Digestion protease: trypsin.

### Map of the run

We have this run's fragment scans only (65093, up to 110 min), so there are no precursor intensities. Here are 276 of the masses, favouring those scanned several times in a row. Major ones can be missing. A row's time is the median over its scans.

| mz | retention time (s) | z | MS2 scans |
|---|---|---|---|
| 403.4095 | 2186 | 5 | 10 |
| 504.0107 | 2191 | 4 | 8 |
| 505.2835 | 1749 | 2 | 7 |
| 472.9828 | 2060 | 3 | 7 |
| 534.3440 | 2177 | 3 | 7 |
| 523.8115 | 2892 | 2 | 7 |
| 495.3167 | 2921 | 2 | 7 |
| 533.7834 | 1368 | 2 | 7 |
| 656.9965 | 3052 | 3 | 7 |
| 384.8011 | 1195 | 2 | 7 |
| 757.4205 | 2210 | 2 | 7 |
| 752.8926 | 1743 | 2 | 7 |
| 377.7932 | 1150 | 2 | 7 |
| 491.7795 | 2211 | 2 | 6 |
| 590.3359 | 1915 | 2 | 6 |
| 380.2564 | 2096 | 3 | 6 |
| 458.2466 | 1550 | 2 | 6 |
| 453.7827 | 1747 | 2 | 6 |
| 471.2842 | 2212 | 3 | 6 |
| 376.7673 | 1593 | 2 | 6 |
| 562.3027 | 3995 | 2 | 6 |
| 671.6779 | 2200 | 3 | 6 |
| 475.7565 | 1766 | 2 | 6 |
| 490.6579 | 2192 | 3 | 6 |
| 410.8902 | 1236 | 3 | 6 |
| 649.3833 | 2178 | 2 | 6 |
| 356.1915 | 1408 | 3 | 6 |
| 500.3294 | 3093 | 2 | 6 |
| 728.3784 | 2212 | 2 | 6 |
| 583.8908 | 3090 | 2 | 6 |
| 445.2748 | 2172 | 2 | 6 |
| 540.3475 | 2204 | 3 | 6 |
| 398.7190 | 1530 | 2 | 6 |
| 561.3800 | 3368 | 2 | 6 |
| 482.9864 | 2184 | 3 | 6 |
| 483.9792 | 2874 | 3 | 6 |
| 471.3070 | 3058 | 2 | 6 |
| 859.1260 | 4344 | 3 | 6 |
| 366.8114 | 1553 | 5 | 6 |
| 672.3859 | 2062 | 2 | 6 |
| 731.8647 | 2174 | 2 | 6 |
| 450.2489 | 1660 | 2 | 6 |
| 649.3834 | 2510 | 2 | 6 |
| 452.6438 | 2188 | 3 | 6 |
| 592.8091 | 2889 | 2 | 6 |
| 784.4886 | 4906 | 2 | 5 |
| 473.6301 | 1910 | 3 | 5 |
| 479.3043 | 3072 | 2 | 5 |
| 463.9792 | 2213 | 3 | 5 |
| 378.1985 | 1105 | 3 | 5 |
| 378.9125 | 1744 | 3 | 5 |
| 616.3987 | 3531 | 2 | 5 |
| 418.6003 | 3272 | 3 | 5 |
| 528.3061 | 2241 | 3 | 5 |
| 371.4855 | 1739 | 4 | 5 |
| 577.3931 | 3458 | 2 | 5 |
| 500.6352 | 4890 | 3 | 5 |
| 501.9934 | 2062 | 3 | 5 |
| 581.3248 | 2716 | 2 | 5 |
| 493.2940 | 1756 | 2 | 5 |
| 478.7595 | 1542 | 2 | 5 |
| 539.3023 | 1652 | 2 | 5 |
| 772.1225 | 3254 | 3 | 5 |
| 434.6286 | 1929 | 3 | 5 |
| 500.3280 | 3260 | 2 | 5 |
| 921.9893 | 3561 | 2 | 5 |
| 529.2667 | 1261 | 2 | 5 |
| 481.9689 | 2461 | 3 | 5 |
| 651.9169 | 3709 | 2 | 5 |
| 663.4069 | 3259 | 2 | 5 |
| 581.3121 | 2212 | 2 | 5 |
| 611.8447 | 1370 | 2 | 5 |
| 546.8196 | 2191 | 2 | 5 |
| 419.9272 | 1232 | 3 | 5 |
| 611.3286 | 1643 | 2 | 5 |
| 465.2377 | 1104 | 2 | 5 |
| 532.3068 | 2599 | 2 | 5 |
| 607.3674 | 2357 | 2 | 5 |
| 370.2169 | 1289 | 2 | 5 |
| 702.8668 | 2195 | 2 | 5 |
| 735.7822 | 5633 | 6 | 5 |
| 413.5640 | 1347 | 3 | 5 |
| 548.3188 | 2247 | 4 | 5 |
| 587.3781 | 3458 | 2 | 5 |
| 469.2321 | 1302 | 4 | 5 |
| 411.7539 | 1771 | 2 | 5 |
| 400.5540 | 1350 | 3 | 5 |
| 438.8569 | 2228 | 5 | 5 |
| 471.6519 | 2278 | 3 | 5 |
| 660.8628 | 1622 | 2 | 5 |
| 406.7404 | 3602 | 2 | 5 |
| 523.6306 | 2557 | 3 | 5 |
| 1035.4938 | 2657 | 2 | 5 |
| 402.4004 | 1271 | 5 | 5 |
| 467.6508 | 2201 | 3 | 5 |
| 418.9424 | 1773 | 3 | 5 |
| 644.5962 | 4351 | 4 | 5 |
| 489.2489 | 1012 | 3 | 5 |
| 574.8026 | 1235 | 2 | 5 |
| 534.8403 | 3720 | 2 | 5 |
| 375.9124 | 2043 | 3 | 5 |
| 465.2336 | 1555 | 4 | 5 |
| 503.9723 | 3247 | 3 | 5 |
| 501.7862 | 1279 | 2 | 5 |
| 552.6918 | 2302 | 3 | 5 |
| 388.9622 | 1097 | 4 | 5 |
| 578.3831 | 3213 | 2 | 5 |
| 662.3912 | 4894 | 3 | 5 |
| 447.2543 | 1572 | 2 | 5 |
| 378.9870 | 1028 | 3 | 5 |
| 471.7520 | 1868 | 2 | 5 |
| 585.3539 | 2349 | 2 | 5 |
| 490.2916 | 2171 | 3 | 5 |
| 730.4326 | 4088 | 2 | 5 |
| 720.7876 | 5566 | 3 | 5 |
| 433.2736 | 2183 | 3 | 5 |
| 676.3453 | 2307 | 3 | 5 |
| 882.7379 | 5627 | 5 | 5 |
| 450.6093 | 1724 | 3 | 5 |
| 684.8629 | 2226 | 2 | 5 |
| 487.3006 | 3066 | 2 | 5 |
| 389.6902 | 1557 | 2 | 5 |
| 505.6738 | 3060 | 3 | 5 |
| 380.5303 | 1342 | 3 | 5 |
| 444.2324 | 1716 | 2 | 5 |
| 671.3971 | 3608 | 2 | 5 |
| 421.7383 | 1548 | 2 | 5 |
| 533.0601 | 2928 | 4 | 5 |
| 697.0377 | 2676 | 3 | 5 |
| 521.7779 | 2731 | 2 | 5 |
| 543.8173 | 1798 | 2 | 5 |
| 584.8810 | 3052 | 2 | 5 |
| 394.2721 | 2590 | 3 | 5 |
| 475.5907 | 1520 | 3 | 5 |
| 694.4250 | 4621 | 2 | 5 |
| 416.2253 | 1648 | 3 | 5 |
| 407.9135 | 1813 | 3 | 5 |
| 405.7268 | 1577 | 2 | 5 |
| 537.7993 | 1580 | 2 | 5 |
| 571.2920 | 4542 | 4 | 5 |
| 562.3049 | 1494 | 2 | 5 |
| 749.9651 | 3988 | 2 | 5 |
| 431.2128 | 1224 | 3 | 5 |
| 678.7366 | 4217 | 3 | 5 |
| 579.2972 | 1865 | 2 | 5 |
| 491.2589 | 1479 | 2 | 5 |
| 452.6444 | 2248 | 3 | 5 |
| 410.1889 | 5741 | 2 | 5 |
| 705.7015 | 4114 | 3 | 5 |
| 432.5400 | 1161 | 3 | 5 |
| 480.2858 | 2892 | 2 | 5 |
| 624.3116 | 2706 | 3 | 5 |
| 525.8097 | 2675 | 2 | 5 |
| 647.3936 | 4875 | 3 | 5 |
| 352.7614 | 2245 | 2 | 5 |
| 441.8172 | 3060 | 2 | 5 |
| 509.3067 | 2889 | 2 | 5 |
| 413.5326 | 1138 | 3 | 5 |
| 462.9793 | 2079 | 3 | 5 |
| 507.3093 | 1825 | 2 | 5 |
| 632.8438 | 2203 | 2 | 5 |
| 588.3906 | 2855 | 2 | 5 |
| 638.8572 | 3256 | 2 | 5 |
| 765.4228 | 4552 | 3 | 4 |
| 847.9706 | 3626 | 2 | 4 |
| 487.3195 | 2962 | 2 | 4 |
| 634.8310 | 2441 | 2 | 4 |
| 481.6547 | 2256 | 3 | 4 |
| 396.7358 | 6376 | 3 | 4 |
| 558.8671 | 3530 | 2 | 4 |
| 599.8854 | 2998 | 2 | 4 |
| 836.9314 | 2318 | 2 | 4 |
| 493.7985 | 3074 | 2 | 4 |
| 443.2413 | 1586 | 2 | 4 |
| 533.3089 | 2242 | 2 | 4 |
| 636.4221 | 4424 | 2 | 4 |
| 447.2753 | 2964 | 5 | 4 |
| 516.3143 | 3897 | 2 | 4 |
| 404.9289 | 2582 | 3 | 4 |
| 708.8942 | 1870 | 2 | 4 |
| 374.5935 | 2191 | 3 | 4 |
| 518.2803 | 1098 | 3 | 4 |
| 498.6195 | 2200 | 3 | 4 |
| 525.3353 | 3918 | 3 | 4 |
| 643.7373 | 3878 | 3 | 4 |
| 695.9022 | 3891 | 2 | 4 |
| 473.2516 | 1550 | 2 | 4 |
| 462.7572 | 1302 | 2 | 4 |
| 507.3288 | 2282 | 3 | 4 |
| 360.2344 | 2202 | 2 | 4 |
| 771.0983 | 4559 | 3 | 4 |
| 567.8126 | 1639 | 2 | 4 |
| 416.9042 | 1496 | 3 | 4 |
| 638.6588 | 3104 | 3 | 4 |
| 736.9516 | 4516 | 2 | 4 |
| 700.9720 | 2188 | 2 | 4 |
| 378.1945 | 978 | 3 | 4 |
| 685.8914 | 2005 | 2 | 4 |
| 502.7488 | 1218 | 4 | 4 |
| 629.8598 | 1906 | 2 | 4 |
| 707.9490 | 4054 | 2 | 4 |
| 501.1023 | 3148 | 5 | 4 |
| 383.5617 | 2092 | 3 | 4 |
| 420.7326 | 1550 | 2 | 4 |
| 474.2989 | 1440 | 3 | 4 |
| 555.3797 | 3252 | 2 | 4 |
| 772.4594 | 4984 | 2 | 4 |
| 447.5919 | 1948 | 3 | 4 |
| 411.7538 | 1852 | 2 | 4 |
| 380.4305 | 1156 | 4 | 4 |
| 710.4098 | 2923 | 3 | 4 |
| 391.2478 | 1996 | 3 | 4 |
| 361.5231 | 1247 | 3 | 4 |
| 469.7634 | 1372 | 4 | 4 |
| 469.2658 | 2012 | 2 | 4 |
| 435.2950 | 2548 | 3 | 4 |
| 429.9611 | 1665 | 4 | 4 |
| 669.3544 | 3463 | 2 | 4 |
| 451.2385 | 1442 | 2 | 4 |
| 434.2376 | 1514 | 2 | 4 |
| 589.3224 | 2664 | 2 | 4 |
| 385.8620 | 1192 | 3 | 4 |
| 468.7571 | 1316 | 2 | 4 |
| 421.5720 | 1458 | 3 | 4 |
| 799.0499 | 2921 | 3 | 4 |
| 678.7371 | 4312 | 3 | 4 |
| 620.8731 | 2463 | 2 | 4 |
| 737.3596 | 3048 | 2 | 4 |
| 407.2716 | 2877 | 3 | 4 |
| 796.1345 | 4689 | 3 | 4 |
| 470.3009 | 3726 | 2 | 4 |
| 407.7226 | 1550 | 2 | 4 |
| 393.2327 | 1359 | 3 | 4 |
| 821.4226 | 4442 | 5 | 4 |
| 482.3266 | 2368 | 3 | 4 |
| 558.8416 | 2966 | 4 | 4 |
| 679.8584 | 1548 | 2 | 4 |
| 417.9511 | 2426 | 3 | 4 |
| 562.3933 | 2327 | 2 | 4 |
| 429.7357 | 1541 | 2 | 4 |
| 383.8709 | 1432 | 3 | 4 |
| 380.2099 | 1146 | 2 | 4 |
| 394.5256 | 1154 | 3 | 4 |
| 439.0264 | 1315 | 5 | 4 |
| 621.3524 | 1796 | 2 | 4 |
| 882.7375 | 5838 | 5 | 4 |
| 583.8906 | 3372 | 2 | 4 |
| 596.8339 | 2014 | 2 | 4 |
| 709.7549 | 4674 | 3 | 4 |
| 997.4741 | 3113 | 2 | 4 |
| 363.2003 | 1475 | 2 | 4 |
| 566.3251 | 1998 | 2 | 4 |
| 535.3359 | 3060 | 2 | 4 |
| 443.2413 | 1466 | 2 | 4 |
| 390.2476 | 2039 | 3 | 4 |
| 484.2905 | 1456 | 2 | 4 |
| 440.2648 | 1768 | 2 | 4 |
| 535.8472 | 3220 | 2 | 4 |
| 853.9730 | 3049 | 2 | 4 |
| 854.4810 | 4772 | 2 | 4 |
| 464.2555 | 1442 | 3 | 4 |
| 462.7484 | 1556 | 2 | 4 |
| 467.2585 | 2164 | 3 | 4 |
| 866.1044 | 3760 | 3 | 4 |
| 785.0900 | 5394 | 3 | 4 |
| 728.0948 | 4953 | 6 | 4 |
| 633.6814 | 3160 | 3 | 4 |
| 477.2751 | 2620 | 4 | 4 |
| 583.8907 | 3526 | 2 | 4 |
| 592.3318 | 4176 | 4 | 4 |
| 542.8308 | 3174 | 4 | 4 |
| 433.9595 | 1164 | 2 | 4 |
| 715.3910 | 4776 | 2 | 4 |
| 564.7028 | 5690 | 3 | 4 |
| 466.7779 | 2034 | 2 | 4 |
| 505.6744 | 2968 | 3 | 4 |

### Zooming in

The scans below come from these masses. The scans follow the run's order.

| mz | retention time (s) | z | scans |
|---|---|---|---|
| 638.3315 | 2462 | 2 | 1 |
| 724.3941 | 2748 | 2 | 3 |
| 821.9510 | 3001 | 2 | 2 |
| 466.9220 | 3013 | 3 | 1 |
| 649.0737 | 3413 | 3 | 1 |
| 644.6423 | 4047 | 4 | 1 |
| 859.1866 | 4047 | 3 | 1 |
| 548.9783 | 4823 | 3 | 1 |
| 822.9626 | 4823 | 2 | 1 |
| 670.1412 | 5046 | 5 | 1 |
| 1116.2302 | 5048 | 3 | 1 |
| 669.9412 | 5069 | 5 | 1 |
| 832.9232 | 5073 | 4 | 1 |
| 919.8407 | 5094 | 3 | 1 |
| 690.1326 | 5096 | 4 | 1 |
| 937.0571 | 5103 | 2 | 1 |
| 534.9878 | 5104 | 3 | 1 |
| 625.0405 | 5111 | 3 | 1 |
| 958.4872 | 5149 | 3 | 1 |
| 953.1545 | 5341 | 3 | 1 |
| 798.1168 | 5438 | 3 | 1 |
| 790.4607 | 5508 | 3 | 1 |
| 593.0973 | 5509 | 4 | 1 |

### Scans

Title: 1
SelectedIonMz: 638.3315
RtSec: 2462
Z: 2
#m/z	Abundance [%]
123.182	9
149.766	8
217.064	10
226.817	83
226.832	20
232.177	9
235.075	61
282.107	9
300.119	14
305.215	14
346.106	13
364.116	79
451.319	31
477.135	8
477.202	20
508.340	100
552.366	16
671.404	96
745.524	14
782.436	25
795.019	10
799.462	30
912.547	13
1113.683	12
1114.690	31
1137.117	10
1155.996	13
Annotation: 451.319 (y_1 +K(tmtpro)), 508.340 (y_2 +G), 671.404 (y_3 +Y), 799.462 (y_4 +Q), 912.547 (y_5 +L), 235.075 (b_2 +M(ox)S), 364.116 (b_3 +E), 477.202 (b_4 +L), 782.436 (y_4-NH3), 217.064 (b_2-H2O), 300.119 (b_3-CH4SO), 346.106 (b_3-H2O), 305.215 (whole tag)
Match: M(ox)SELQYGK(tmtpro) (prob. 99%)

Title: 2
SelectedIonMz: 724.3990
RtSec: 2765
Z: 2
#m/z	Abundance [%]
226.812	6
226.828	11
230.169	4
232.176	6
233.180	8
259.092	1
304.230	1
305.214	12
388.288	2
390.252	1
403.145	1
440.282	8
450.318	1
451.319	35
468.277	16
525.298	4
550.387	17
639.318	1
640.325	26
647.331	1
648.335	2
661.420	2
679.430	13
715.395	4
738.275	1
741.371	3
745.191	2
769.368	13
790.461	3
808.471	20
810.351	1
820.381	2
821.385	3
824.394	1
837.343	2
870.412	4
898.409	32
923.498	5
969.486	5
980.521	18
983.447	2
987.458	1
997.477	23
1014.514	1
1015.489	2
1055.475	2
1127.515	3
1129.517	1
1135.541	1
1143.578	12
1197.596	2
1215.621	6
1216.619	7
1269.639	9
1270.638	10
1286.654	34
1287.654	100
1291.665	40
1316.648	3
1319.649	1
Annotation: 451.319 (y_1 +K(tmtpro)), 550.387 (y_2 +V), 679.430 (y_3 +Q(deam)), 808.471 (y_4 +E), 923.498 (y_5 +D), 980.521 (y_6 +G), 468.277 (b_1 +(tmtpro)-Y), 525.298 (b_2 +G), 640.325 (b_3 +D), 769.368 (b_4 +E), 898.409 (b_5 +Q(deam)), 997.477 (b_6 +V), 661.420 (y_3-H2O), 790.461 (y_4-H2O), 440.282 (a_1), 741.371 (a_4), 870.412 (a_5), 969.486 (a_6), 715.395 (prec-H2O^2), 259.092 (int EQ(deam)), 305.214 (whole tag)
Match: (tmtpro)-YGDEQ(deam)VK(tmtpro) (prob. 99%)

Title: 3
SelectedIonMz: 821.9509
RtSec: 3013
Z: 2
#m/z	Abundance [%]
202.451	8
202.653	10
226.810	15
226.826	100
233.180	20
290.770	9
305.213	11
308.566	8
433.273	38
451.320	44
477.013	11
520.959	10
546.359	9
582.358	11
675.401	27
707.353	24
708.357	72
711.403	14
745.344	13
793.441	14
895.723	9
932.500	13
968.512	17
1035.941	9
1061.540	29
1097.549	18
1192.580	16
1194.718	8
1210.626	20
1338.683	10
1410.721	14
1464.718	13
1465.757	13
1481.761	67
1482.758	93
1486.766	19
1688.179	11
Annotation: 451.320 (y_1 +K(tmtpro)), 582.358 (y_2 +M), 711.403 (y_3 +Q(deam)), 968.512 (y_5 +QE), 1097.549 (y_6 +E), 1210.626 (y_7 +L), 433.273 (b_1 +(tmtpro)-Q), 546.359 (b_2 +L), 675.401 (b_3 +E), 932.500 (b_5 +QE), 1061.540 (b_6 +Q(deam)), 1192.580 (b_7 +M), 305.213 (whole tag)
Match: (tmtpro)-QLEQEQ(deam)MK(tmtpro) (prob. 99%)

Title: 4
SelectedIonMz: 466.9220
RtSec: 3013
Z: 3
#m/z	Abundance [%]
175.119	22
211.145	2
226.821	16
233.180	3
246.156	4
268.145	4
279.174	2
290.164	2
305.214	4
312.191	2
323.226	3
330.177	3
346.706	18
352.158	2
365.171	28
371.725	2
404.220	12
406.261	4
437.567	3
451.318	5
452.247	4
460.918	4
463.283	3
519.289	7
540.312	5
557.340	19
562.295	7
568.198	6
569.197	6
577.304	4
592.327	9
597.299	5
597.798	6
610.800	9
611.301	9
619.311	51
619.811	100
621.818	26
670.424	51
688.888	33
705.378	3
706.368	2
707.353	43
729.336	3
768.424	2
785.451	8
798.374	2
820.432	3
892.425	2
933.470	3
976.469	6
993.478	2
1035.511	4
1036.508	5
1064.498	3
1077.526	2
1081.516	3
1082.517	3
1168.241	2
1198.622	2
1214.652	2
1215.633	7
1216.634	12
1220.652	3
Annotation: 175.119 (y_1 +R), 246.156 (y_2 +A), 557.340 (y_5 +PIT), 279.174 (y_5^2), 670.424 (y_6 +I), 404.220 (y_7^2 +D(na)), 406.261 (b_1 +(tmtpro)-T), 463.283 (b_2 +G), 592.327 (b_3 +E), 729.336 (b_4 +D(na)), 330.177 (y_3-NH3), 540.312 (y_5-NH3), 976.469 (y_9-NH3), 460.918 (prec-H2O^3), 312.191 (int PIT), 305.214 (whole tag)
Match: (tmtpro)-TGEDIPITAR plus a sodium ion in place of a proton (+21.982 Da), site not determined (prob. 90%)

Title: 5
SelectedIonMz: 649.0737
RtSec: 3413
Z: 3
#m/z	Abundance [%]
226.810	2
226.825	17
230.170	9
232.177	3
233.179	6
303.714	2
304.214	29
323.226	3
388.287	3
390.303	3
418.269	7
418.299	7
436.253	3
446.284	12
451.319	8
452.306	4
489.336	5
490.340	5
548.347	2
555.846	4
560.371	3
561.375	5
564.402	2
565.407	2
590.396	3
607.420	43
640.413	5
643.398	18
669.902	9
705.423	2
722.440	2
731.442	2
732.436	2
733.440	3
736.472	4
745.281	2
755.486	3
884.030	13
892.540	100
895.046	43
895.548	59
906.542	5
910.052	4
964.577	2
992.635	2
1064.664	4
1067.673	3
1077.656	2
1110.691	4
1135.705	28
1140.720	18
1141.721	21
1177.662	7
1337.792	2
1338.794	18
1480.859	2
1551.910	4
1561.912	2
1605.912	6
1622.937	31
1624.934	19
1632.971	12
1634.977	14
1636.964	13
Annotation: 607.420 (y_2 +K(tmtpro)R), 304.214 (y_2^2), 722.440 (y_3 +D), 418.269 (y_4^2 +I), 964.577 (y_5 +E), 1077.656 (y_6 +L), 755.486 (y_7^2 +K(tmtpro)), 436.253 (b_1 +(tmtpro)-M), 1110.691 (b_4 +K(tmtpro)LE), 555.846 (b_4^2), 1338.794 (b_6 +ID), 669.902 (b_6^2), 590.396 (y_2-NH3), 705.423 (y_3-NH3), 643.398 (prec-NH3^3)
Match: (tmtpro)-MK(tmtpro)LEIDK(tmtpro)R (prob. 99%)

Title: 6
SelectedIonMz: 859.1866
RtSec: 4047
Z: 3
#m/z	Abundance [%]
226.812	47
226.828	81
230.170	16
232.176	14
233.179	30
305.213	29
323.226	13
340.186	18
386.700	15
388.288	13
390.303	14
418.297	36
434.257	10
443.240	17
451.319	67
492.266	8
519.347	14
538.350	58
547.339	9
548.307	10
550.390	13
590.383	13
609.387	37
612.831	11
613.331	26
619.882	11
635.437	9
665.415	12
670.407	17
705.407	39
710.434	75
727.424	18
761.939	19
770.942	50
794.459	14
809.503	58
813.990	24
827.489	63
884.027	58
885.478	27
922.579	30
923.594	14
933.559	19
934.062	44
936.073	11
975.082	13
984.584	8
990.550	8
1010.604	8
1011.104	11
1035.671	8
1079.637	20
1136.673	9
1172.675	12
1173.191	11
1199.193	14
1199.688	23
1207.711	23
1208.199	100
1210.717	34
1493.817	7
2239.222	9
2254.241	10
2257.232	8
Annotation: 451.319 (y_1 +K(tmtpro)), 538.350 (y_2 +S), 609.387 (y_3 +A), 710.434 (y_4 +T), 809.503 (y_5 +V), 922.579 (y_6 +I), 1035.671 (y_7 +L), 936.073 (y_12^2), 1079.637 (y_15^2 +TAD), 418.297 (b_1 +(tmtpro)-I), 519.347 (b_2 +T), 590.383 (b_3 +A), 705.407 (b_4 +D), 619.882 (b_6^2 +K(tmtpro)T), 670.407 (b_7^2 +T), 727.424 (b_8^2 +N), 770.942 (b_9^2 +S), 827.489 (b_10^2 +L), 884.027 (b_11^2 +I), 933.559 (b_12^2 +V), 984.584 (y_13-H2O^2), 761.939 (b_9-H2O^2), 975.082 (b_13-H2O^2), 1010.604 (b_14-H2O^2), 390.303 (a_1), 305.213 (whole tag), 1011.104 (b_14-H2O^2 iso1)
Match: (tmtpro)-ITADK(tmtpro)TTNSLIVTASK(tmtpro) (prob. 99%)

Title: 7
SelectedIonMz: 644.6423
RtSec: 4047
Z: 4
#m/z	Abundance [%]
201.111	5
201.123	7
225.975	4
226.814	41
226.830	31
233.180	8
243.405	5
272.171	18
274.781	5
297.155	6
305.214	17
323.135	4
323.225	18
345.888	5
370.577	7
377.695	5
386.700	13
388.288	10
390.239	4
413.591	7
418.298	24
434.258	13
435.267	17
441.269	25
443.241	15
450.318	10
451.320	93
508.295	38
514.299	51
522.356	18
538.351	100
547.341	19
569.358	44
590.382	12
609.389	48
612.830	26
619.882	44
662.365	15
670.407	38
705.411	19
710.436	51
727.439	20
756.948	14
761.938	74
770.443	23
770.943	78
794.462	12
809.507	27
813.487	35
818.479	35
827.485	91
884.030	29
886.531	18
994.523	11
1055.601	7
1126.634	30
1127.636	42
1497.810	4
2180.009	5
Same neutral mass as scan 6, at another charge and at about the same time. The peaks in common include that scan's b_9^2, b_10^2, b_11^2, y_1, y_2, y_3, y_4 and y_5.
Annotation: 451.320 (y_1 +K(tmtpro)), 538.351 (y_2 +S), 609.389 (y_3 +A), 710.436 (y_4 +T), 809.507 (y_5 +V), 418.298 (b_1 +(tmtpro)-I), 590.382 (b_3 +TA), 705.411 (b_4 +D), 569.358 (b_5^2 +K(tmtpro)), 619.882 (b_6^2 +T), 670.407 (b_7^2 +T), 770.943 (b_9^2 +NS), 827.485 (b_10^2 +L), 884.030 (b_11^2 +I), 761.938 (b_9-H2O^2), 818.479 (b_10-H2O^2), 201.123 (int SL), 305.214 (whole tag)
Match: (tmtpro)-ITADK(tmtpro)TTNSLIVTASK(tmtpro) (prob. 99%)

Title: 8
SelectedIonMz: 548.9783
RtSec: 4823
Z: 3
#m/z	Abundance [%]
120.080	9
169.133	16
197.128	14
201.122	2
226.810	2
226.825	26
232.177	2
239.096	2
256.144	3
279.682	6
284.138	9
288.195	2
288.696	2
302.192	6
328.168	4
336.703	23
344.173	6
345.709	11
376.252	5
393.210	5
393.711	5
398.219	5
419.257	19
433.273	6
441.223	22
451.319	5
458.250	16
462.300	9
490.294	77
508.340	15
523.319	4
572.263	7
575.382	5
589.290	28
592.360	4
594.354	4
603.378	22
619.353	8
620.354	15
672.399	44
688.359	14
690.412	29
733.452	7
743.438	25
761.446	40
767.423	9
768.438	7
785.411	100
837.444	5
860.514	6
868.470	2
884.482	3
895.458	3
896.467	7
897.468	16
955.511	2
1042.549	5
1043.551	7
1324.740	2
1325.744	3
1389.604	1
Annotation: 458.250 (y_3 +PWR), 589.290 (y_4 +M), 688.359 (y_5 +V), 785.411 (y_6 +P), 393.210 (y_6^2), 884.482 (y_7 +V), 955.511 (y_8 +A), 1042.549 (y_9 +S), 419.257 (b_1 +(tmtpro)-N), 490.294 (b_2 +A), 603.378 (b_3 +I), 690.412 (b_4 +S), 761.446 (b_5 +A), 860.514 (b_6 +V), 344.173 (y_2-NH3), 441.223 (y_3-NH3), 572.263 (y_4-NH3), 672.399 (b_4-H2O), 743.438 (b_5-H2O), 462.300 (a_2), 575.382 (a_3), 733.452 (a_5), 169.133 (int VP-CO), 197.128 (int VP), 201.122 (int IS), 256.144 (int PW-CO), 284.138 (int PW), 328.168 (int PVM), 1043.551 (y_9 iso1)
Match: (tmtpro)-NAISAVPVMPWR (prob. 99%)

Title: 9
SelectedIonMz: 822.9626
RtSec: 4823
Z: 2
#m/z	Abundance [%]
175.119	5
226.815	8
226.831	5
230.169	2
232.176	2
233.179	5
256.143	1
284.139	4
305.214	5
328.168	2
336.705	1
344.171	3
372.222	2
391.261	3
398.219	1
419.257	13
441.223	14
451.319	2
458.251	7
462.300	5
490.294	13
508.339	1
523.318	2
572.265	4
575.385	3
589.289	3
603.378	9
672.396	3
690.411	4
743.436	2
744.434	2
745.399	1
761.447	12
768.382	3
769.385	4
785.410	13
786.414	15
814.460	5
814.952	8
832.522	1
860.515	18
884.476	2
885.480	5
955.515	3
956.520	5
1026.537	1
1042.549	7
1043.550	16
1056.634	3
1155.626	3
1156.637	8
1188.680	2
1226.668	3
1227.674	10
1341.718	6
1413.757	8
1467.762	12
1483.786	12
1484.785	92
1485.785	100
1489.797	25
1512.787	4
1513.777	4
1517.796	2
Same neutral mass as scan 8, in a different charge state and at about the same time. Shared peaks include scan 8's b_5, b_6, y_3, y_4, y_6, y_7, y_8 and y_9.
Annotation: 175.119 (y_1 +R), 458.251 (y_3 +PW), 589.289 (y_4 +M), 785.410 (y_6 +PV), 884.476 (y_7 +V), 955.515 (y_8 +A), 1042.549 (y_9 +S), 1155.626 (y_10 +I), 1226.668 (y_11 +A), 419.257 (b_1 +(tmtpro)-N), 490.294 (b_2 +A), 603.378 (b_3 +I), 690.411 (b_4 +S), 761.447 (b_5 +A), 860.515 (b_6 +V), 1056.634 (b_8 +PV), 344.171 (y_2-NH3), 441.223 (y_3-NH3), 572.265 (y_4-NH3), 768.382 (y_6-NH3), 672.396 (b_4-H2O), 743.436 (b_5-H2O), 391.261 (a_1), 462.300 (a_2), 575.385 (a_3), 832.522 (a_6), 328.168 (int PVM), 305.214 (whole tag)
Match: (tmtpro)-NAISAVPVMPWR (prob. 99%)

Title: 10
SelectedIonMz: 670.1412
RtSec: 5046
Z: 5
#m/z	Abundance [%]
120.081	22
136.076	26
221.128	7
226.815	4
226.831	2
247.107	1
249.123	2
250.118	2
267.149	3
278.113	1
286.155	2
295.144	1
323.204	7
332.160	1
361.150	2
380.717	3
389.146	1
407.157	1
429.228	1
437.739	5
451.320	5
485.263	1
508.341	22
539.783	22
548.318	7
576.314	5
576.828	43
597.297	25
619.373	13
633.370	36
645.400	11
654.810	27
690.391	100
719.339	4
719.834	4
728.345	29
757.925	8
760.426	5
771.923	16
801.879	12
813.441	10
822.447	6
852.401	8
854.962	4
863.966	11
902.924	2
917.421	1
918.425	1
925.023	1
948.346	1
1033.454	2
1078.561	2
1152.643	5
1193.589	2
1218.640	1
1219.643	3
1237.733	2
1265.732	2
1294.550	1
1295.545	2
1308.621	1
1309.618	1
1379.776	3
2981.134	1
Annotation: 451.320 (y_1 +K(tmtpro)), 508.341 (y_2 +G), 645.400 (y_3 +H), 323.204 (y_3^2), 760.426 (y_4 +D), 380.717 (y_4^2), 437.739 (y_5^2 +N), 1078.561 (y_7 +GF), 539.783 (y_7^2), 1193.589 (y_8 +N(deam)), 597.297 (y_8^2), 1308.621 (y_9 +D), 654.810 (y_9^2), 728.345 (y_10^2 +F), 801.879 (y_11^2 +F), 852.401 (y_12^2 +T), 902.924 (y_13^2 +T), 548.318 (b_7^2), 1152.643 (b_8 +G), 576.828 (b_8^2), 1265.732 (b_9 +I), 633.370 (b_9^2), 1379.776 (b_10 +N), 690.391 (b_10^2), 771.923 (b_11^2 +Y), 822.447 (b_12^2 +T), 429.228 (y_5-NH3^2), 719.339 (y_10-H2O^2), 719.834 (y_10-NH3^2), 813.441 (b_12-H2O^2), 863.966 (b_13-H2O^2), 1237.733 (a_9), 221.128 (int TF-CO), 249.123 (int TF), 250.118 (int NY-CO), 267.149 (int FF-CO), 278.113 (int NY), 295.144 (int FF), 120.081 (immonium F), 136.076 (immonium Y), 1309.618 (y_9 iso1)
Match: (tmtpro)-FRPYVGAGINYTTFFDN(deam)GFNDHGK(tmtpro) (prob. 99%)

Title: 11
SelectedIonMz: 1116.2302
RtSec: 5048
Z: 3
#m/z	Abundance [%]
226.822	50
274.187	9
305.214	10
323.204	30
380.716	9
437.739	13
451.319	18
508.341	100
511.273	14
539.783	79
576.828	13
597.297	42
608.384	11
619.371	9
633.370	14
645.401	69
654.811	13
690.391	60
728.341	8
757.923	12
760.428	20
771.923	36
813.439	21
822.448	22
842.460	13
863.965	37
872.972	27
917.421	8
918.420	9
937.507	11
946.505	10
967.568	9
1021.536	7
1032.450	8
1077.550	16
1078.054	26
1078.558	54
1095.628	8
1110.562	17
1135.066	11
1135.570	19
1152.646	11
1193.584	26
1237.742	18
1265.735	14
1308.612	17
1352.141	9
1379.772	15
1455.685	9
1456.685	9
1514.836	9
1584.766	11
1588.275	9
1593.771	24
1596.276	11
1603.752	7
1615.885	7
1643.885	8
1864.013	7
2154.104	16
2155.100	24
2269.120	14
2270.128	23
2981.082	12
Same neutral mass as scan 10, in a different charge state and at about the same time. The peaks in common include scan 10's y_5^2, y_7, y_7^2, y_8, y_8^2, y_9, y_9^2 and y_10^2.
Annotation: 451.319 (y_1 +K(tmtpro)), 508.341 (y_2 +G), 645.401 (y_3 +H), 323.204 (y_3^2), 760.428 (y_4 +D), 380.716 (y_4^2), 437.739 (y_5^2 +N), 1021.536 (y_6 +F), 511.273 (y_6^2), 1078.558 (y_7 +G), 539.783 (y_7^2), 1193.584 (y_8 +N(deam)), 597.297 (y_8^2), 1308.612 (y_9 +D), 654.811 (y_9^2), 1455.685 (y_10 +F), 728.341 (y_10^2), 608.384 (b_2 +(tmtpro)-FR), 967.568 (b_5 +PYV), 1095.628 (b_7 +GA), 1152.646 (b_8 +G), 576.828 (b_8^2), 1265.735 (b_9 +I), 633.370 (b_9^2), 1379.772 (b_10 +N), 690.391 (b_10^2), 771.923 (b_11^2 +Y), 1643.885 (b_12 +T), 822.448 (b_12^2), 872.972 (b_13^2 +T), 946.505 (b_14^2 +F), 2154.104 (b_16 +FD), 1077.550 (b_16^2), 2269.120 (b_17 +N(deam)), 1135.066 (b_17^2), 813.439 (b_12-H2O^2), 863.965 (b_13-H2O^2), 937.507 (b_14-H2O^2), 1237.742 (a_9), 1615.885 (a_12), 1110.562 (prec-NH3^3), 305.214 (whole tag), 1078.054 (b_16^2 iso1), 1135.570 (b_17^2 iso1), 1456.685 (y_10 iso1), 2155.100 (b_16 iso1), 2270.128 (b_17 iso1)
Match: (tmtpro)-FRPYVGAGINYTTFFDN(deam)GFNDHGK(tmtpro) (prob. 99%)

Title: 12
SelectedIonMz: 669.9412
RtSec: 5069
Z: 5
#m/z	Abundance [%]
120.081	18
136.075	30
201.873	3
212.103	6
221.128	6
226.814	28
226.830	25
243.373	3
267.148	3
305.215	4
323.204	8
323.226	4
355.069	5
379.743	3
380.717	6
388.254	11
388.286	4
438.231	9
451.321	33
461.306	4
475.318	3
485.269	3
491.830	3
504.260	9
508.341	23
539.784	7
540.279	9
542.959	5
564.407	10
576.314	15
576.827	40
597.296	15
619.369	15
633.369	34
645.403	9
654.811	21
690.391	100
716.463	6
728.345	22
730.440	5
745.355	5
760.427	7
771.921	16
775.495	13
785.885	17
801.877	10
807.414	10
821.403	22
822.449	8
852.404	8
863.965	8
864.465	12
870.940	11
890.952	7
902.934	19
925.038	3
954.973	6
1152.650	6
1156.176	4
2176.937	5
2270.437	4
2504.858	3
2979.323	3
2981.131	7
Against scan 11, this peptide measures about 1.00 Da lighter. Shared peaks include scan 11's b_12^2, y_1, y_2, y_3, y_3^2, y_4, y_4^2 and y_7^2.
Annotation: 451.321 (y_1 +K(tmtpro)), 508.341 (y_2 +G), 645.403 (y_3 +H), 323.204 (y_3^2), 760.427 (y_4 +D), 380.717 (y_4^2), 539.784 (y_7^2 +GFN), 1152.650 (b_8), 576.827 (b_8^2), 633.369 (b_9^2 +I), 690.391 (b_10^2 +N), 771.921 (b_11^2 +Y), 822.449 (b_12^2 +T), 863.965 (b_13-H2O^2), 864.465 (b_13-NH3^2), 120.081 (immonium F), 136.075 (immonium Y), 305.215 (whole tag)
Match: (tmtpro)-FRPYVGAGINYTTFFDNGFNDHGK(tmtpro) (prob. 90%)

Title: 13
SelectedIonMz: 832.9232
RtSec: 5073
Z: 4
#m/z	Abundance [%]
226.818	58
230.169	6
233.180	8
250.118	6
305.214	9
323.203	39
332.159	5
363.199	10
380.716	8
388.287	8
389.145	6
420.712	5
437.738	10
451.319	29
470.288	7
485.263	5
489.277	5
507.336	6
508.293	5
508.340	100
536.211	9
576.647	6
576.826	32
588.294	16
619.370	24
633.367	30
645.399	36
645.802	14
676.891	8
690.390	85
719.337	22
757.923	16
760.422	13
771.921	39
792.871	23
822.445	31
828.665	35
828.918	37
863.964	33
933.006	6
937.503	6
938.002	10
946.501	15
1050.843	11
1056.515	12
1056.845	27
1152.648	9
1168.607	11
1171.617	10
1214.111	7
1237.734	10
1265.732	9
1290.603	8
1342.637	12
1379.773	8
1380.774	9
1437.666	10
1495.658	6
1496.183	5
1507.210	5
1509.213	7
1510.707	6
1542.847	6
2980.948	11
Against scan 12, the neutral mass is about 17.01 Da lighter. The peaks in common include scan 12's b_11^2, b_12^2, y_1, y_2, y_3, y_3^2, y_4 and y_4^2.
Annotation: 451.319 (y_1 +K(tmtpro)), 508.340 (y_2 +G), 645.399 (y_3 +H), 323.203 (y_3^2), 760.422 (y_4 +D), 380.716 (y_4^2), 437.738 (y_5^2 +N), 588.294 (y_8^2 +N(-nh3)GF), 1290.603 (y_9 +D), 645.802 (y_9^2), 1437.666 (y_10 +F), 719.337 (y_10^2), 792.871 (y_11^2 +F), 1152.648 (b_8), 576.826 (b_8^2), 1265.732 (b_9 +I), 633.367 (b_9^2), 1379.773 (b_10 +N), 690.390 (b_10^2), 1542.847 (b_11 +Y), 771.921 (b_11^2), 822.445 (b_12^2 +T), 946.501 (b_14^2 +TF), 1342.637 (b_21^2), 863.964 (b_13-H2O^2), 937.503 (b_14-H2O^2), 1237.734 (a_9), 828.665 (prec-NH3^4), 305.214 (whole tag), 828.918 (prec-NH3^4 iso1), 938.002 (b_14-H2O^2 iso1), 1380.774 (b_10 iso1)
Match: (tmtpro)-FRPYVGAGINYTTFFDN(-nh3)GFNDHGK(tmtpro) (prob. 60%) / (tmtpro)-FRPYVGAGINYTTFFDNGFN(-nh3)DHGK(tmtpro) (prob. 10%)
Same sequence; the site is what is uncertain.

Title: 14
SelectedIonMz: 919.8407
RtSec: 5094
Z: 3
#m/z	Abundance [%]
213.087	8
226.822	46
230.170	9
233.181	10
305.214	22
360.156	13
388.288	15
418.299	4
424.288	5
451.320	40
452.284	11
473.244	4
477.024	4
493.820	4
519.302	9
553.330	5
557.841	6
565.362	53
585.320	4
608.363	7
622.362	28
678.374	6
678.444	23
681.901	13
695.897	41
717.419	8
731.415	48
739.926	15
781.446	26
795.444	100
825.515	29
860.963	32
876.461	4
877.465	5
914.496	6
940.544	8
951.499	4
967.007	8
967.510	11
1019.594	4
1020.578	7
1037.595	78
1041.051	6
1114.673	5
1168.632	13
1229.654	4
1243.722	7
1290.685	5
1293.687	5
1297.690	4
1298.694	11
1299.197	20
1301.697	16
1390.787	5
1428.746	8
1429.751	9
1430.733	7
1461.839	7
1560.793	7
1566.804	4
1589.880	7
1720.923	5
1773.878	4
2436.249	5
Annotation: 451.320 (y_1 +K(tmtpro)), 565.362 (y_2 +N), 678.444 (y_3 +L), 825.515 (y_4 +F), 940.544 (y_5 +D), 1037.595 (y_6 +P), 519.302 (y_6^2), 1168.632 (y_7 +M), 452.284 (b_1 +(tmtpro)-F), 553.330 (b_2 +T), 1114.673 (b_4 +K(tmtpro)E), 557.841 (b_4^2), 1243.722 (b_5 +E), 622.362 (b_5^2), 1390.787 (b_6 +F), 695.897 (b_6^2), 731.415 (b_7^2 +A), 1589.880 (b_8 +Q), 795.444 (b_8^2), 1720.923 (b_9 +M), 860.963 (b_9^2), 967.007 (b_11^2 +PD), 1019.594 (y_6-H2O), 424.288 (a_1), 213.087 (int PD), 360.156 (int PDF), 305.214 (whole tag), 967.510 (b_11^2 iso1)
Match: (tmtpro)-FTK(tmtpro)EEFAQMPDFLNK(tmtpro) (prob. 99%)

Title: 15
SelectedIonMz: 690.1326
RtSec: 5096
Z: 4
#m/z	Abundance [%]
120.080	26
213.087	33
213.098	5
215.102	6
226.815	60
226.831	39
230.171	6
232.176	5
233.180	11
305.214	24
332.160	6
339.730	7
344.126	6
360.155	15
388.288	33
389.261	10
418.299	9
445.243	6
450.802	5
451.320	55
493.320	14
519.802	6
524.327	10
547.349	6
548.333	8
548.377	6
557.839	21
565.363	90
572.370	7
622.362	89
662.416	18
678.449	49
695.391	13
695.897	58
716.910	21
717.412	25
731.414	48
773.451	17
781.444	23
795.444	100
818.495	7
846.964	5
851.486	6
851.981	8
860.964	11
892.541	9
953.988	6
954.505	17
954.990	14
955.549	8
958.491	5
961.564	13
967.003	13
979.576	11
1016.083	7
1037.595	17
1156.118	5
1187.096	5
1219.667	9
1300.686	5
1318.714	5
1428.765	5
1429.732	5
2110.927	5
The same neutral mass as scan 14, at another charge and at about the same time. Shared peaks include that scan's b_7^2, b_8^2, b_9^2, b_11^2, y_1, y_2, y_3 and y_6.
Annotation: 451.320 (y_1 +K(tmtpro)), 565.363 (y_2 +N), 678.449 (y_3 +L), 339.730 (y_3^2), 1037.595 (y_6 +PDF), 493.320 (b_3^2 +(tmtpro)-FTK(tmtpro)), 557.839 (b_4^2 +E), 622.362 (b_5^2 +E), 695.897 (b_6^2 +F), 731.414 (b_7^2 +A), 795.444 (b_8^2 +Q), 860.964 (b_9^2 +M), 967.003 (b_11^2 +PD), 547.349 (y_2-H2O), 548.333 (y_2-NH3), 958.491 (b_11-NH3^2), 213.087 (int PD), 344.126 (int MPD), 360.155 (int PDF), 120.080 (immonium F), 305.214 (whole tag)
Match: (tmtpro)-FTK(tmtpro)EEFAQMPDFLNK(tmtpro) (prob. 99%)

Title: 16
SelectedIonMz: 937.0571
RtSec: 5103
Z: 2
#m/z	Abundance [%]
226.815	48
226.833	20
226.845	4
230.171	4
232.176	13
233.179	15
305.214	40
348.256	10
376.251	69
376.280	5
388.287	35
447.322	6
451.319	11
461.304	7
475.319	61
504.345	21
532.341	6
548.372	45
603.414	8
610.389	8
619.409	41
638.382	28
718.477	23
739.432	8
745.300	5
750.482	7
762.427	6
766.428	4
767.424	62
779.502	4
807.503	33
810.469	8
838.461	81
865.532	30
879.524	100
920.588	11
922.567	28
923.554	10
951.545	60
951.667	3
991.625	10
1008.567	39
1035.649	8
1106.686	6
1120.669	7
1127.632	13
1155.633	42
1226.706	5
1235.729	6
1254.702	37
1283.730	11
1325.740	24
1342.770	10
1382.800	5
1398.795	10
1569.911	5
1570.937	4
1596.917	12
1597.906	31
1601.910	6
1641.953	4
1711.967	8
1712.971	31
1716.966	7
Annotation: 548.372 (y_2 +K(tmtpro)P), 619.409 (y_3 +A), 718.477 (y_4 +V), 922.567 (y_6 +GF), 1035.649 (y_7 +I), 1106.686 (y_8 +A), 1235.729 (y_9 +E), 1398.795 (y_10 +Y), 376.251 (b_1 +(tmtpro)-A), 475.319 (b_2 +V), 638.382 (b_3 +Y), 767.424 (b_4 +E), 838.461 (b_5 +A), 951.545 (b_6 +I), 1008.567 (b_7 +G), 1155.633 (b_8 +F), 1254.702 (b_9 +V), 1325.740 (b_10 +A), 879.524 (b_11^2 +K(tmtpro)), 348.256 (a_1), 447.322 (a_2), 610.389 (a_3), 739.432 (a_4), 810.469 (a_5), 923.554 (a_6), 1127.632 (a_8), 1226.706 (a_9), 504.345 (int AK(tmtpro)), 603.414 (int VAK(tmtpro)), 750.482 (int FVAK(tmtpro)), 305.214 (whole tag)
Match: (tmtpro)-AVYEAIGFVAK(tmtpro)P (prob. 99%)

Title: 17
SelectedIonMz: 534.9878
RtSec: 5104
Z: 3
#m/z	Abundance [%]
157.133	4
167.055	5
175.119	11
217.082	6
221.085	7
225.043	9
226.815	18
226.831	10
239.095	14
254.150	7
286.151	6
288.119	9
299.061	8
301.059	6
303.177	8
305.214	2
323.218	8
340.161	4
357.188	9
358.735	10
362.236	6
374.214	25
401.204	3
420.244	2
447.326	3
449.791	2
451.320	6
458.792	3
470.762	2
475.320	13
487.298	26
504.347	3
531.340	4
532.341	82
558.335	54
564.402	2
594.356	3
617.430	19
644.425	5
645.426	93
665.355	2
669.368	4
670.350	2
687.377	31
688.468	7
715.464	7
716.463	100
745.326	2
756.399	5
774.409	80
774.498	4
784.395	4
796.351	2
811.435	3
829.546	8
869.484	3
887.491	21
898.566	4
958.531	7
Annotation: 175.119 (y_1 +R), 303.177 (y_2 +Q), 374.214 (y_3 +A), 487.298 (y_4 +L), 558.335 (y_5 +A), 687.377 (y_6 +E), 774.409 (y_7 +S), 887.491 (y_8 +L), 958.531 (y_9 +A), 362.236 (b_1 +(tmtpro)-G), 475.320 (b_2 +L), 532.341 (b_3 +G), 645.426 (b_4 +L), 716.463 (b_5 +A), 829.546 (b_6 +L), 286.151 (y_2-NH3), 357.188 (y_3-NH3), 669.368 (y_6-H2O), 670.350 (y_6-NH3), 756.399 (y_7-H2O), 869.484 (y_8-H2O), 470.762 (y_9-H2O^2), 898.566 (b_7-H2O), 447.326 (a_2), 504.347 (a_3), 617.430 (a_4), 688.468 (a_5), 217.082 (int SE), 288.119 (int SEA), 401.204 (int ALSE), 305.214 (whole tag)
Match: (tmtpro)-GLGLALSEALAQR (prob. 99%)

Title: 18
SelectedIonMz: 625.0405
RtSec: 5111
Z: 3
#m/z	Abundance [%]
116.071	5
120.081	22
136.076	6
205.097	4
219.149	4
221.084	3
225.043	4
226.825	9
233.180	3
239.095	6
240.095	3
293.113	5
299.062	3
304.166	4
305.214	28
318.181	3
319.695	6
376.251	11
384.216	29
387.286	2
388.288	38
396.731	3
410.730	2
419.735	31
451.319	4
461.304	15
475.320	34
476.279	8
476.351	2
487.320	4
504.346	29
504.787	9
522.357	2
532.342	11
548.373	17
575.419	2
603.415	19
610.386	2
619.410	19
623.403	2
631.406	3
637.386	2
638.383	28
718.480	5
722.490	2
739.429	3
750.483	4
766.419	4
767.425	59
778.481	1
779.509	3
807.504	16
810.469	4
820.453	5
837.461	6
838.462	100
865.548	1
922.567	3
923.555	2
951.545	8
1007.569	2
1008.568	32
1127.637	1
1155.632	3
Same neutral mass as scan 16, at another charge and at about the same time. The peaks in common include that scan's b_5, b_6, b_7, b_8, y_2, y_3, y_4 and y_6.
Annotation: 116.071 (y_1 +P), 548.373 (y_2 +K(tmtpro)), 619.410 (y_3 +A), 718.480 (y_4 +V), 865.548 (y_5 +F), 922.567 (y_6 +G), 376.251 (b_1 +(tmtpro)-A), 475.320 (b_2 +V), 638.383 (b_3 +Y), 767.425 (b_4 +E), 838.462 (b_5 +A), 951.545 (b_6 +I), 1008.568 (b_7 +G), 1155.632 (b_8 +F), 820.453 (b_5-H2O), 610.386 (a_3), 739.429 (a_4), 810.469 (a_5), 923.555 (a_6), 1127.637 (a_8), 205.097 (int GF), 293.113 (int YE), 304.166 (int GFV), 318.181 (int IGF), 476.351 (int AK(tmtpro)-CO), 504.346 (int AK(tmtpro)), 603.415 (int VAK(tmtpro)), 750.483 (int FVAK(tmtpro)), 120.081 (immonium F), 136.076 (immonium Y), 305.214 (whole tag)
Match: (tmtpro)-AVYEAIGFVAK(tmtpro)P (prob. 99%)

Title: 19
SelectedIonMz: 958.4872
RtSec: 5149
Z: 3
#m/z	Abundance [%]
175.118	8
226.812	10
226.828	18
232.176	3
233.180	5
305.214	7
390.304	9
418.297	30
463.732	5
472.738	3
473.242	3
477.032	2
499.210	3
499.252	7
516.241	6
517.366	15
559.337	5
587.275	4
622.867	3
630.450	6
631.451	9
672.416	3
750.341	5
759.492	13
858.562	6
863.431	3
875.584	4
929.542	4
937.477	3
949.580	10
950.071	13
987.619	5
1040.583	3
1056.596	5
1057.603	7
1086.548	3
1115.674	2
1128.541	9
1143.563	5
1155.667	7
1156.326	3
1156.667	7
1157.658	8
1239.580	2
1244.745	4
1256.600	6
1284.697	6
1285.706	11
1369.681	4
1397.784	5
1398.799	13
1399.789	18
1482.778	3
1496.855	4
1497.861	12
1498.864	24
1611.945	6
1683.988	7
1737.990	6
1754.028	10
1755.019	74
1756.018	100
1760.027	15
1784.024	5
Annotation: 175.118 (y_1 +R), 516.241 (y_4 +PED), 587.275 (y_5 +A), 750.341 (y_6 +Y), 863.431 (y_7 +L), 1128.541 (y_10 +GAH), 1256.600 (y_11 +Q), 1369.681 (y_12 +L), 1482.778 (y_13 +L), 1086.548 (b_7), 1143.563 (b_8 +G), 499.210 (y_4-NH3), 1239.580 (y_11-NH3), 305.214 (whole tag)
Match: (tmtpro)-M(ox)IDYTAAGFTLLQGAHLYAPEDR (prob. 90%)

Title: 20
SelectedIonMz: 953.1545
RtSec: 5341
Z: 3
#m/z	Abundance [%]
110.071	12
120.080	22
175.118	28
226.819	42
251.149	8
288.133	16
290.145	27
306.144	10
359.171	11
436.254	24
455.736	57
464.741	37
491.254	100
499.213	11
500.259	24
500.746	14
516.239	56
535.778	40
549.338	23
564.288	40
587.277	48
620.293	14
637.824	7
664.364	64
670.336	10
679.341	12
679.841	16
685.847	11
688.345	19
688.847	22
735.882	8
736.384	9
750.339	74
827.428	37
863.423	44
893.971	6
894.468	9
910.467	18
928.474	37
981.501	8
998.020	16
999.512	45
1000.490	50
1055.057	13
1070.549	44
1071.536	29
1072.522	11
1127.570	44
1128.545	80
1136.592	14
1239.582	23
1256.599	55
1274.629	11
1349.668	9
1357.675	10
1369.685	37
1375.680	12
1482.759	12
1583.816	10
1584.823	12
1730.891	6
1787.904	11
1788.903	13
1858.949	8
Against scan 19, this peptide measures about 16.00 Da lighter. Shared peaks include scan 19's y_4, y_5, y_6, y_7, y_10, y_11, y_12 and y_13. Moved by the same mass: that scan's b_7 to 1070.549, b_8 to 1127.570.
Annotation: 175.118 (y_1 +R), 290.145 (y_2 +D), 516.239 (y_4 +PE), 587.277 (y_5 +A), 750.339 (y_6 +Y), 863.423 (y_7 +L), 1000.490 (y_8 +H), 500.746 (y_8^2), 1128.545 (y_10 +GA), 1256.599 (y_11 +Q), 1369.685 (y_12 +L), 1482.759 (y_13 +L), 1583.816 (y_14 +T), 1730.891 (y_15 +F), 1787.904 (y_16 +G), 1858.949 (y_17 +A), 436.254 (b_1 +(tmtpro)-M), 549.338 (b_2 +I), 664.364 (b_3 +D), 827.428 (b_4 +Y), 928.474 (b_5 +T), 999.512 (b_6 +A), 1070.549 (b_7 +A), 1127.570 (b_8 +G), 1274.629 (b_9 +F), 1375.680 (b_10 +T), 998.020 (b_16^2), 499.213 (y_4-NH3), 1239.582 (y_11-NH3), 620.293 (y_11-NH3^2), 910.467 (b_5-H2O), 981.501 (b_6-H2O), 1357.675 (b_10-H2O), 251.149 (int HL), 288.133 (int GFT-H2O), 306.144 (int GFT), 110.071 (immonium H), 120.080 (immonium F), 1584.823 (y_14 iso1), 1788.903 (y_16 iso1)
Match: (tmtpro)-MIDYTAAGFTLLQGAHLYAPEDR (prob. 99%)

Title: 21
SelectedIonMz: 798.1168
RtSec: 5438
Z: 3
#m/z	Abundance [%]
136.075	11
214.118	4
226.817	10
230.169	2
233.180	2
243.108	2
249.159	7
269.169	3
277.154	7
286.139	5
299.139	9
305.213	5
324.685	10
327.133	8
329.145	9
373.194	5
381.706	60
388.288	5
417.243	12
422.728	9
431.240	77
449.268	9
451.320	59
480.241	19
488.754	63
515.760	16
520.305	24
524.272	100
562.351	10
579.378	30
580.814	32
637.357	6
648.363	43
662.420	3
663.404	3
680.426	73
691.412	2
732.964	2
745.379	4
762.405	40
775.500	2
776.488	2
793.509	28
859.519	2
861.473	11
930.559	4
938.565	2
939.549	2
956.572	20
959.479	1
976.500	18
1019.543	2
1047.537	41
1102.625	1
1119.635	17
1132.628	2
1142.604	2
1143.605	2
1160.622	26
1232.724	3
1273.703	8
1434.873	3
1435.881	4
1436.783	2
Annotation: 451.320 (y_1 +K(tmtpro)), 579.378 (y_2 +Q), 680.426 (y_3 +T), 793.509 (y_4 +I), 956.572 (y_5 +Y), 1119.635 (y_6 +Y), 1232.724 (y_7 +I), 449.268 (b_2 +(tmtpro)-GS), 520.305 (b_3 +A), 648.363 (b_4 +Q), 762.405 (b_5 +N), 861.473 (b_6 +V), 976.500 (b_7 +D), 1047.537 (b_8 +A), 1160.622 (b_9 +L), 1273.703 (b_10 +I), 562.351 (y_2-NH3), 662.420 (y_3-H2O), 663.404 (y_3-NH3), 775.500 (y_4-H2O), 776.488 (y_4-NH3), 938.565 (y_5-H2O), 939.549 (y_5-NH3), 745.379 (b_5-NH3), 959.479 (b_7-NH3), 1142.604 (b_9-H2O), 1143.605 (b_9-NH3), 1019.543 (a_8), 1132.628 (a_9), 214.118 (int NV), 243.108 (int QN), 249.159 (int IY-CO), 277.154 (int IY), 286.139 (int VDA), 299.139 (int YY-CO), 327.133 (int YY), 329.145 (int NVD), 136.075 (immonium Y), 305.213 (whole tag)
Match: (tmtpro)-GSAQNVDALIYYITQK(tmtpro) (prob. 99%)

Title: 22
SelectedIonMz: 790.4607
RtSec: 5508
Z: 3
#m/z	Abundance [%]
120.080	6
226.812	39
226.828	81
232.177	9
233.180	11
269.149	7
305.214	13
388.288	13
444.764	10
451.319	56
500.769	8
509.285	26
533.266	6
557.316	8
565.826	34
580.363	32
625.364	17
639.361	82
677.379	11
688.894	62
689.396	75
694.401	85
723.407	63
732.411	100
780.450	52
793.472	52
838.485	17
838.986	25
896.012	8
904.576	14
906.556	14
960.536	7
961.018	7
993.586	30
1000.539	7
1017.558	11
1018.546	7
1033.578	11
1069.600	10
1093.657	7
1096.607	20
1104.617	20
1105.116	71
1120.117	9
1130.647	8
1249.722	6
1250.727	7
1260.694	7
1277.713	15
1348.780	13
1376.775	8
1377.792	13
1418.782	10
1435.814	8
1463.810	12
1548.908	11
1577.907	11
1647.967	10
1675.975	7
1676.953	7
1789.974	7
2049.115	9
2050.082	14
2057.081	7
Annotation: 451.319 (y_1 +K(tmtpro)), 580.363 (y_2 +E), 694.401 (y_3 +N), 793.472 (y_4 +V), 906.556 (y_5 +L), 993.586 (y_6 +S), 444.764 (b_5^2), 1017.558 (b_6 +E), 509.285 (b_6^2), 1130.647 (b_7 +L), 565.826 (b_7^2), 1277.713 (b_8 +F), 639.361 (b_8^2), 1376.775 (b_9 +V), 688.894 (b_9^2), 1463.810 (b_10 +S), 732.411 (b_10^2), 1675.975 (b_12 +LV), 838.485 (b_12^2), 677.379 (y_3-NH3), 1000.539 (b_6-NH3), 500.769 (b_6-NH3^2), 557.316 (b_7-NH3^2), 1260.694 (b_8-NH3), 723.407 (b_10-H2O^2), 1249.722 (a_8), 1348.780 (a_9), 1435.814 (a_10), 1647.967 (a_12), 120.080 (immonium F), 305.214 (whole tag), 689.396 (b_9^2 iso1), 838.986 (b_12^2 iso1), 1250.727 (a_8 iso1)
Match: (tmtpro)-ANRLEELFVSLVNEK(tmtpro) (prob. 99%)

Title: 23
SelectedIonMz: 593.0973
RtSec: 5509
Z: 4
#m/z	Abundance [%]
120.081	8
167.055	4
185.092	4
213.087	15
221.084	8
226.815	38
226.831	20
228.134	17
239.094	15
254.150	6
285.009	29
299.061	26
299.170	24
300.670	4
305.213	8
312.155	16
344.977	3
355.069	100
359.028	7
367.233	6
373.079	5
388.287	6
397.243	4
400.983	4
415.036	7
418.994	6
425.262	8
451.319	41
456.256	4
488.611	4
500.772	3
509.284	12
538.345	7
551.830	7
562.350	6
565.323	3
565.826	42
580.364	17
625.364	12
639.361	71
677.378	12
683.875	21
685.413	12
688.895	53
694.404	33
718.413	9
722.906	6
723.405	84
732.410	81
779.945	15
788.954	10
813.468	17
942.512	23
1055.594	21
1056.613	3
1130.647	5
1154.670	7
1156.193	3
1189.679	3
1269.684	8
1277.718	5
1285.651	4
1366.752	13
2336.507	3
Same neutral mass as scan 22, at another charge and at about the same time. The peaks in common include that scan's b_7^2, b_8, b_8^2, b_9^2, b_10^2, y_1, y_2 and y_3.
Annotation: 451.319 (y_1 +K(tmtpro)), 580.364 (y_2 +E), 694.404 (y_3 +N), 397.243 (y_4^2 +V), 509.284 (b_6^2), 1130.647 (b_7 +L), 565.826 (b_7^2), 1277.718 (b_8 +F), 639.361 (b_8^2), 688.895 (b_9^2 +V), 732.410 (b_10^2 +S), 788.954 (b_11^2 +L), 562.350 (y_2-H2O), 677.378 (y_3-NH3), 500.772 (b_6-NH3^2), 723.405 (b_10-H2O^2), 779.945 (b_11-H2O^2), 120.081 (immonium F), 305.213 (whole tag)
Match: (tmtpro)-ANRLEELFVSLVNEK(tmtpro) (prob. 99%)

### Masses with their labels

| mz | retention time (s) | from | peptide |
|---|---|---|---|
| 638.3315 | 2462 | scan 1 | M(ox)SELQYGK(tmtpro) |
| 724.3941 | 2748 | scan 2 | (tmtpro)-YGDEQ(deam)VK(tmtpro) |
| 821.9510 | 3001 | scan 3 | (tmtpro)-QLEQEQ(deam)MK(tmtpro) |
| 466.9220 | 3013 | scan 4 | (tmtpro)-TGEDIPITAR with a sodium ion in place of a proton (+21.982 Da) (unlocalised) |
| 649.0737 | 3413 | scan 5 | (tmtpro)-MK(tmtpro)LEIDK(tmtpro)R |
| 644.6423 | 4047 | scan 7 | (tmtpro)-ITADK(tmtpro)TTNSLIVTASK(tmtpro) |
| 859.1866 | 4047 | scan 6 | (tmtpro)-ITADK(tmtpro)TTNSLIVTASK(tmtpro) |
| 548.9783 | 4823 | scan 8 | (tmtpro)-NAISAVPVMPWR |
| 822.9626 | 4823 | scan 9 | (tmtpro)-NAISAVPVMPWR |
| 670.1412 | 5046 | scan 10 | (tmtpro)-FRPYVGAGINYTTFFDN(deam)GFNDHGK(tmtpro) |
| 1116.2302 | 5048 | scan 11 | (tmtpro)-FRPYVGAGINYTTFFDN(deam)GFNDHGK(tmtpro) |
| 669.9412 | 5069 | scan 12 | (tmtpro)-FRPYVGAGINYTTFFDNGFNDHGK(tmtpro) |
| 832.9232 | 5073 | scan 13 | (tmtpro)-FRPYVGAGINYTTFFDN(-nh3)GFNDHGK(tmtpro) (uncertain) |
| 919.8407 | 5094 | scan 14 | (tmtpro)-FTK(tmtpro)EEFAQMPDFLNK(tmtpro) |
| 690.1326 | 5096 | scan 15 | (tmtpro)-FTK(tmtpro)EEFAQMPDFLNK(tmtpro) |
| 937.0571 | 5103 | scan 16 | (tmtpro)-AVYEAIGFVAK(tmtpro)P |
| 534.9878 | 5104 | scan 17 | (tmtpro)-GLGLALSEALAQR |
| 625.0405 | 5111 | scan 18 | (tmtpro)-AVYEAIGFVAK(tmtpro)P |
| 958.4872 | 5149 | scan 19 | (tmtpro)-M(ox)IDYTAAGFTLLQGAHLYAPEDR |
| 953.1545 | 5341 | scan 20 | (tmtpro)-MIDYTAAGFTLLQGAHLYAPEDR |
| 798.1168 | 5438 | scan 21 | (tmtpro)-GSAQNVDALIYYITQK(tmtpro) |
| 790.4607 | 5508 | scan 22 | (tmtpro)-ANRLEELFVSLVNEK(tmtpro) |
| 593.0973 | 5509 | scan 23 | (tmtpro)-ANRLEELFVSLVNEK(tmtpro) |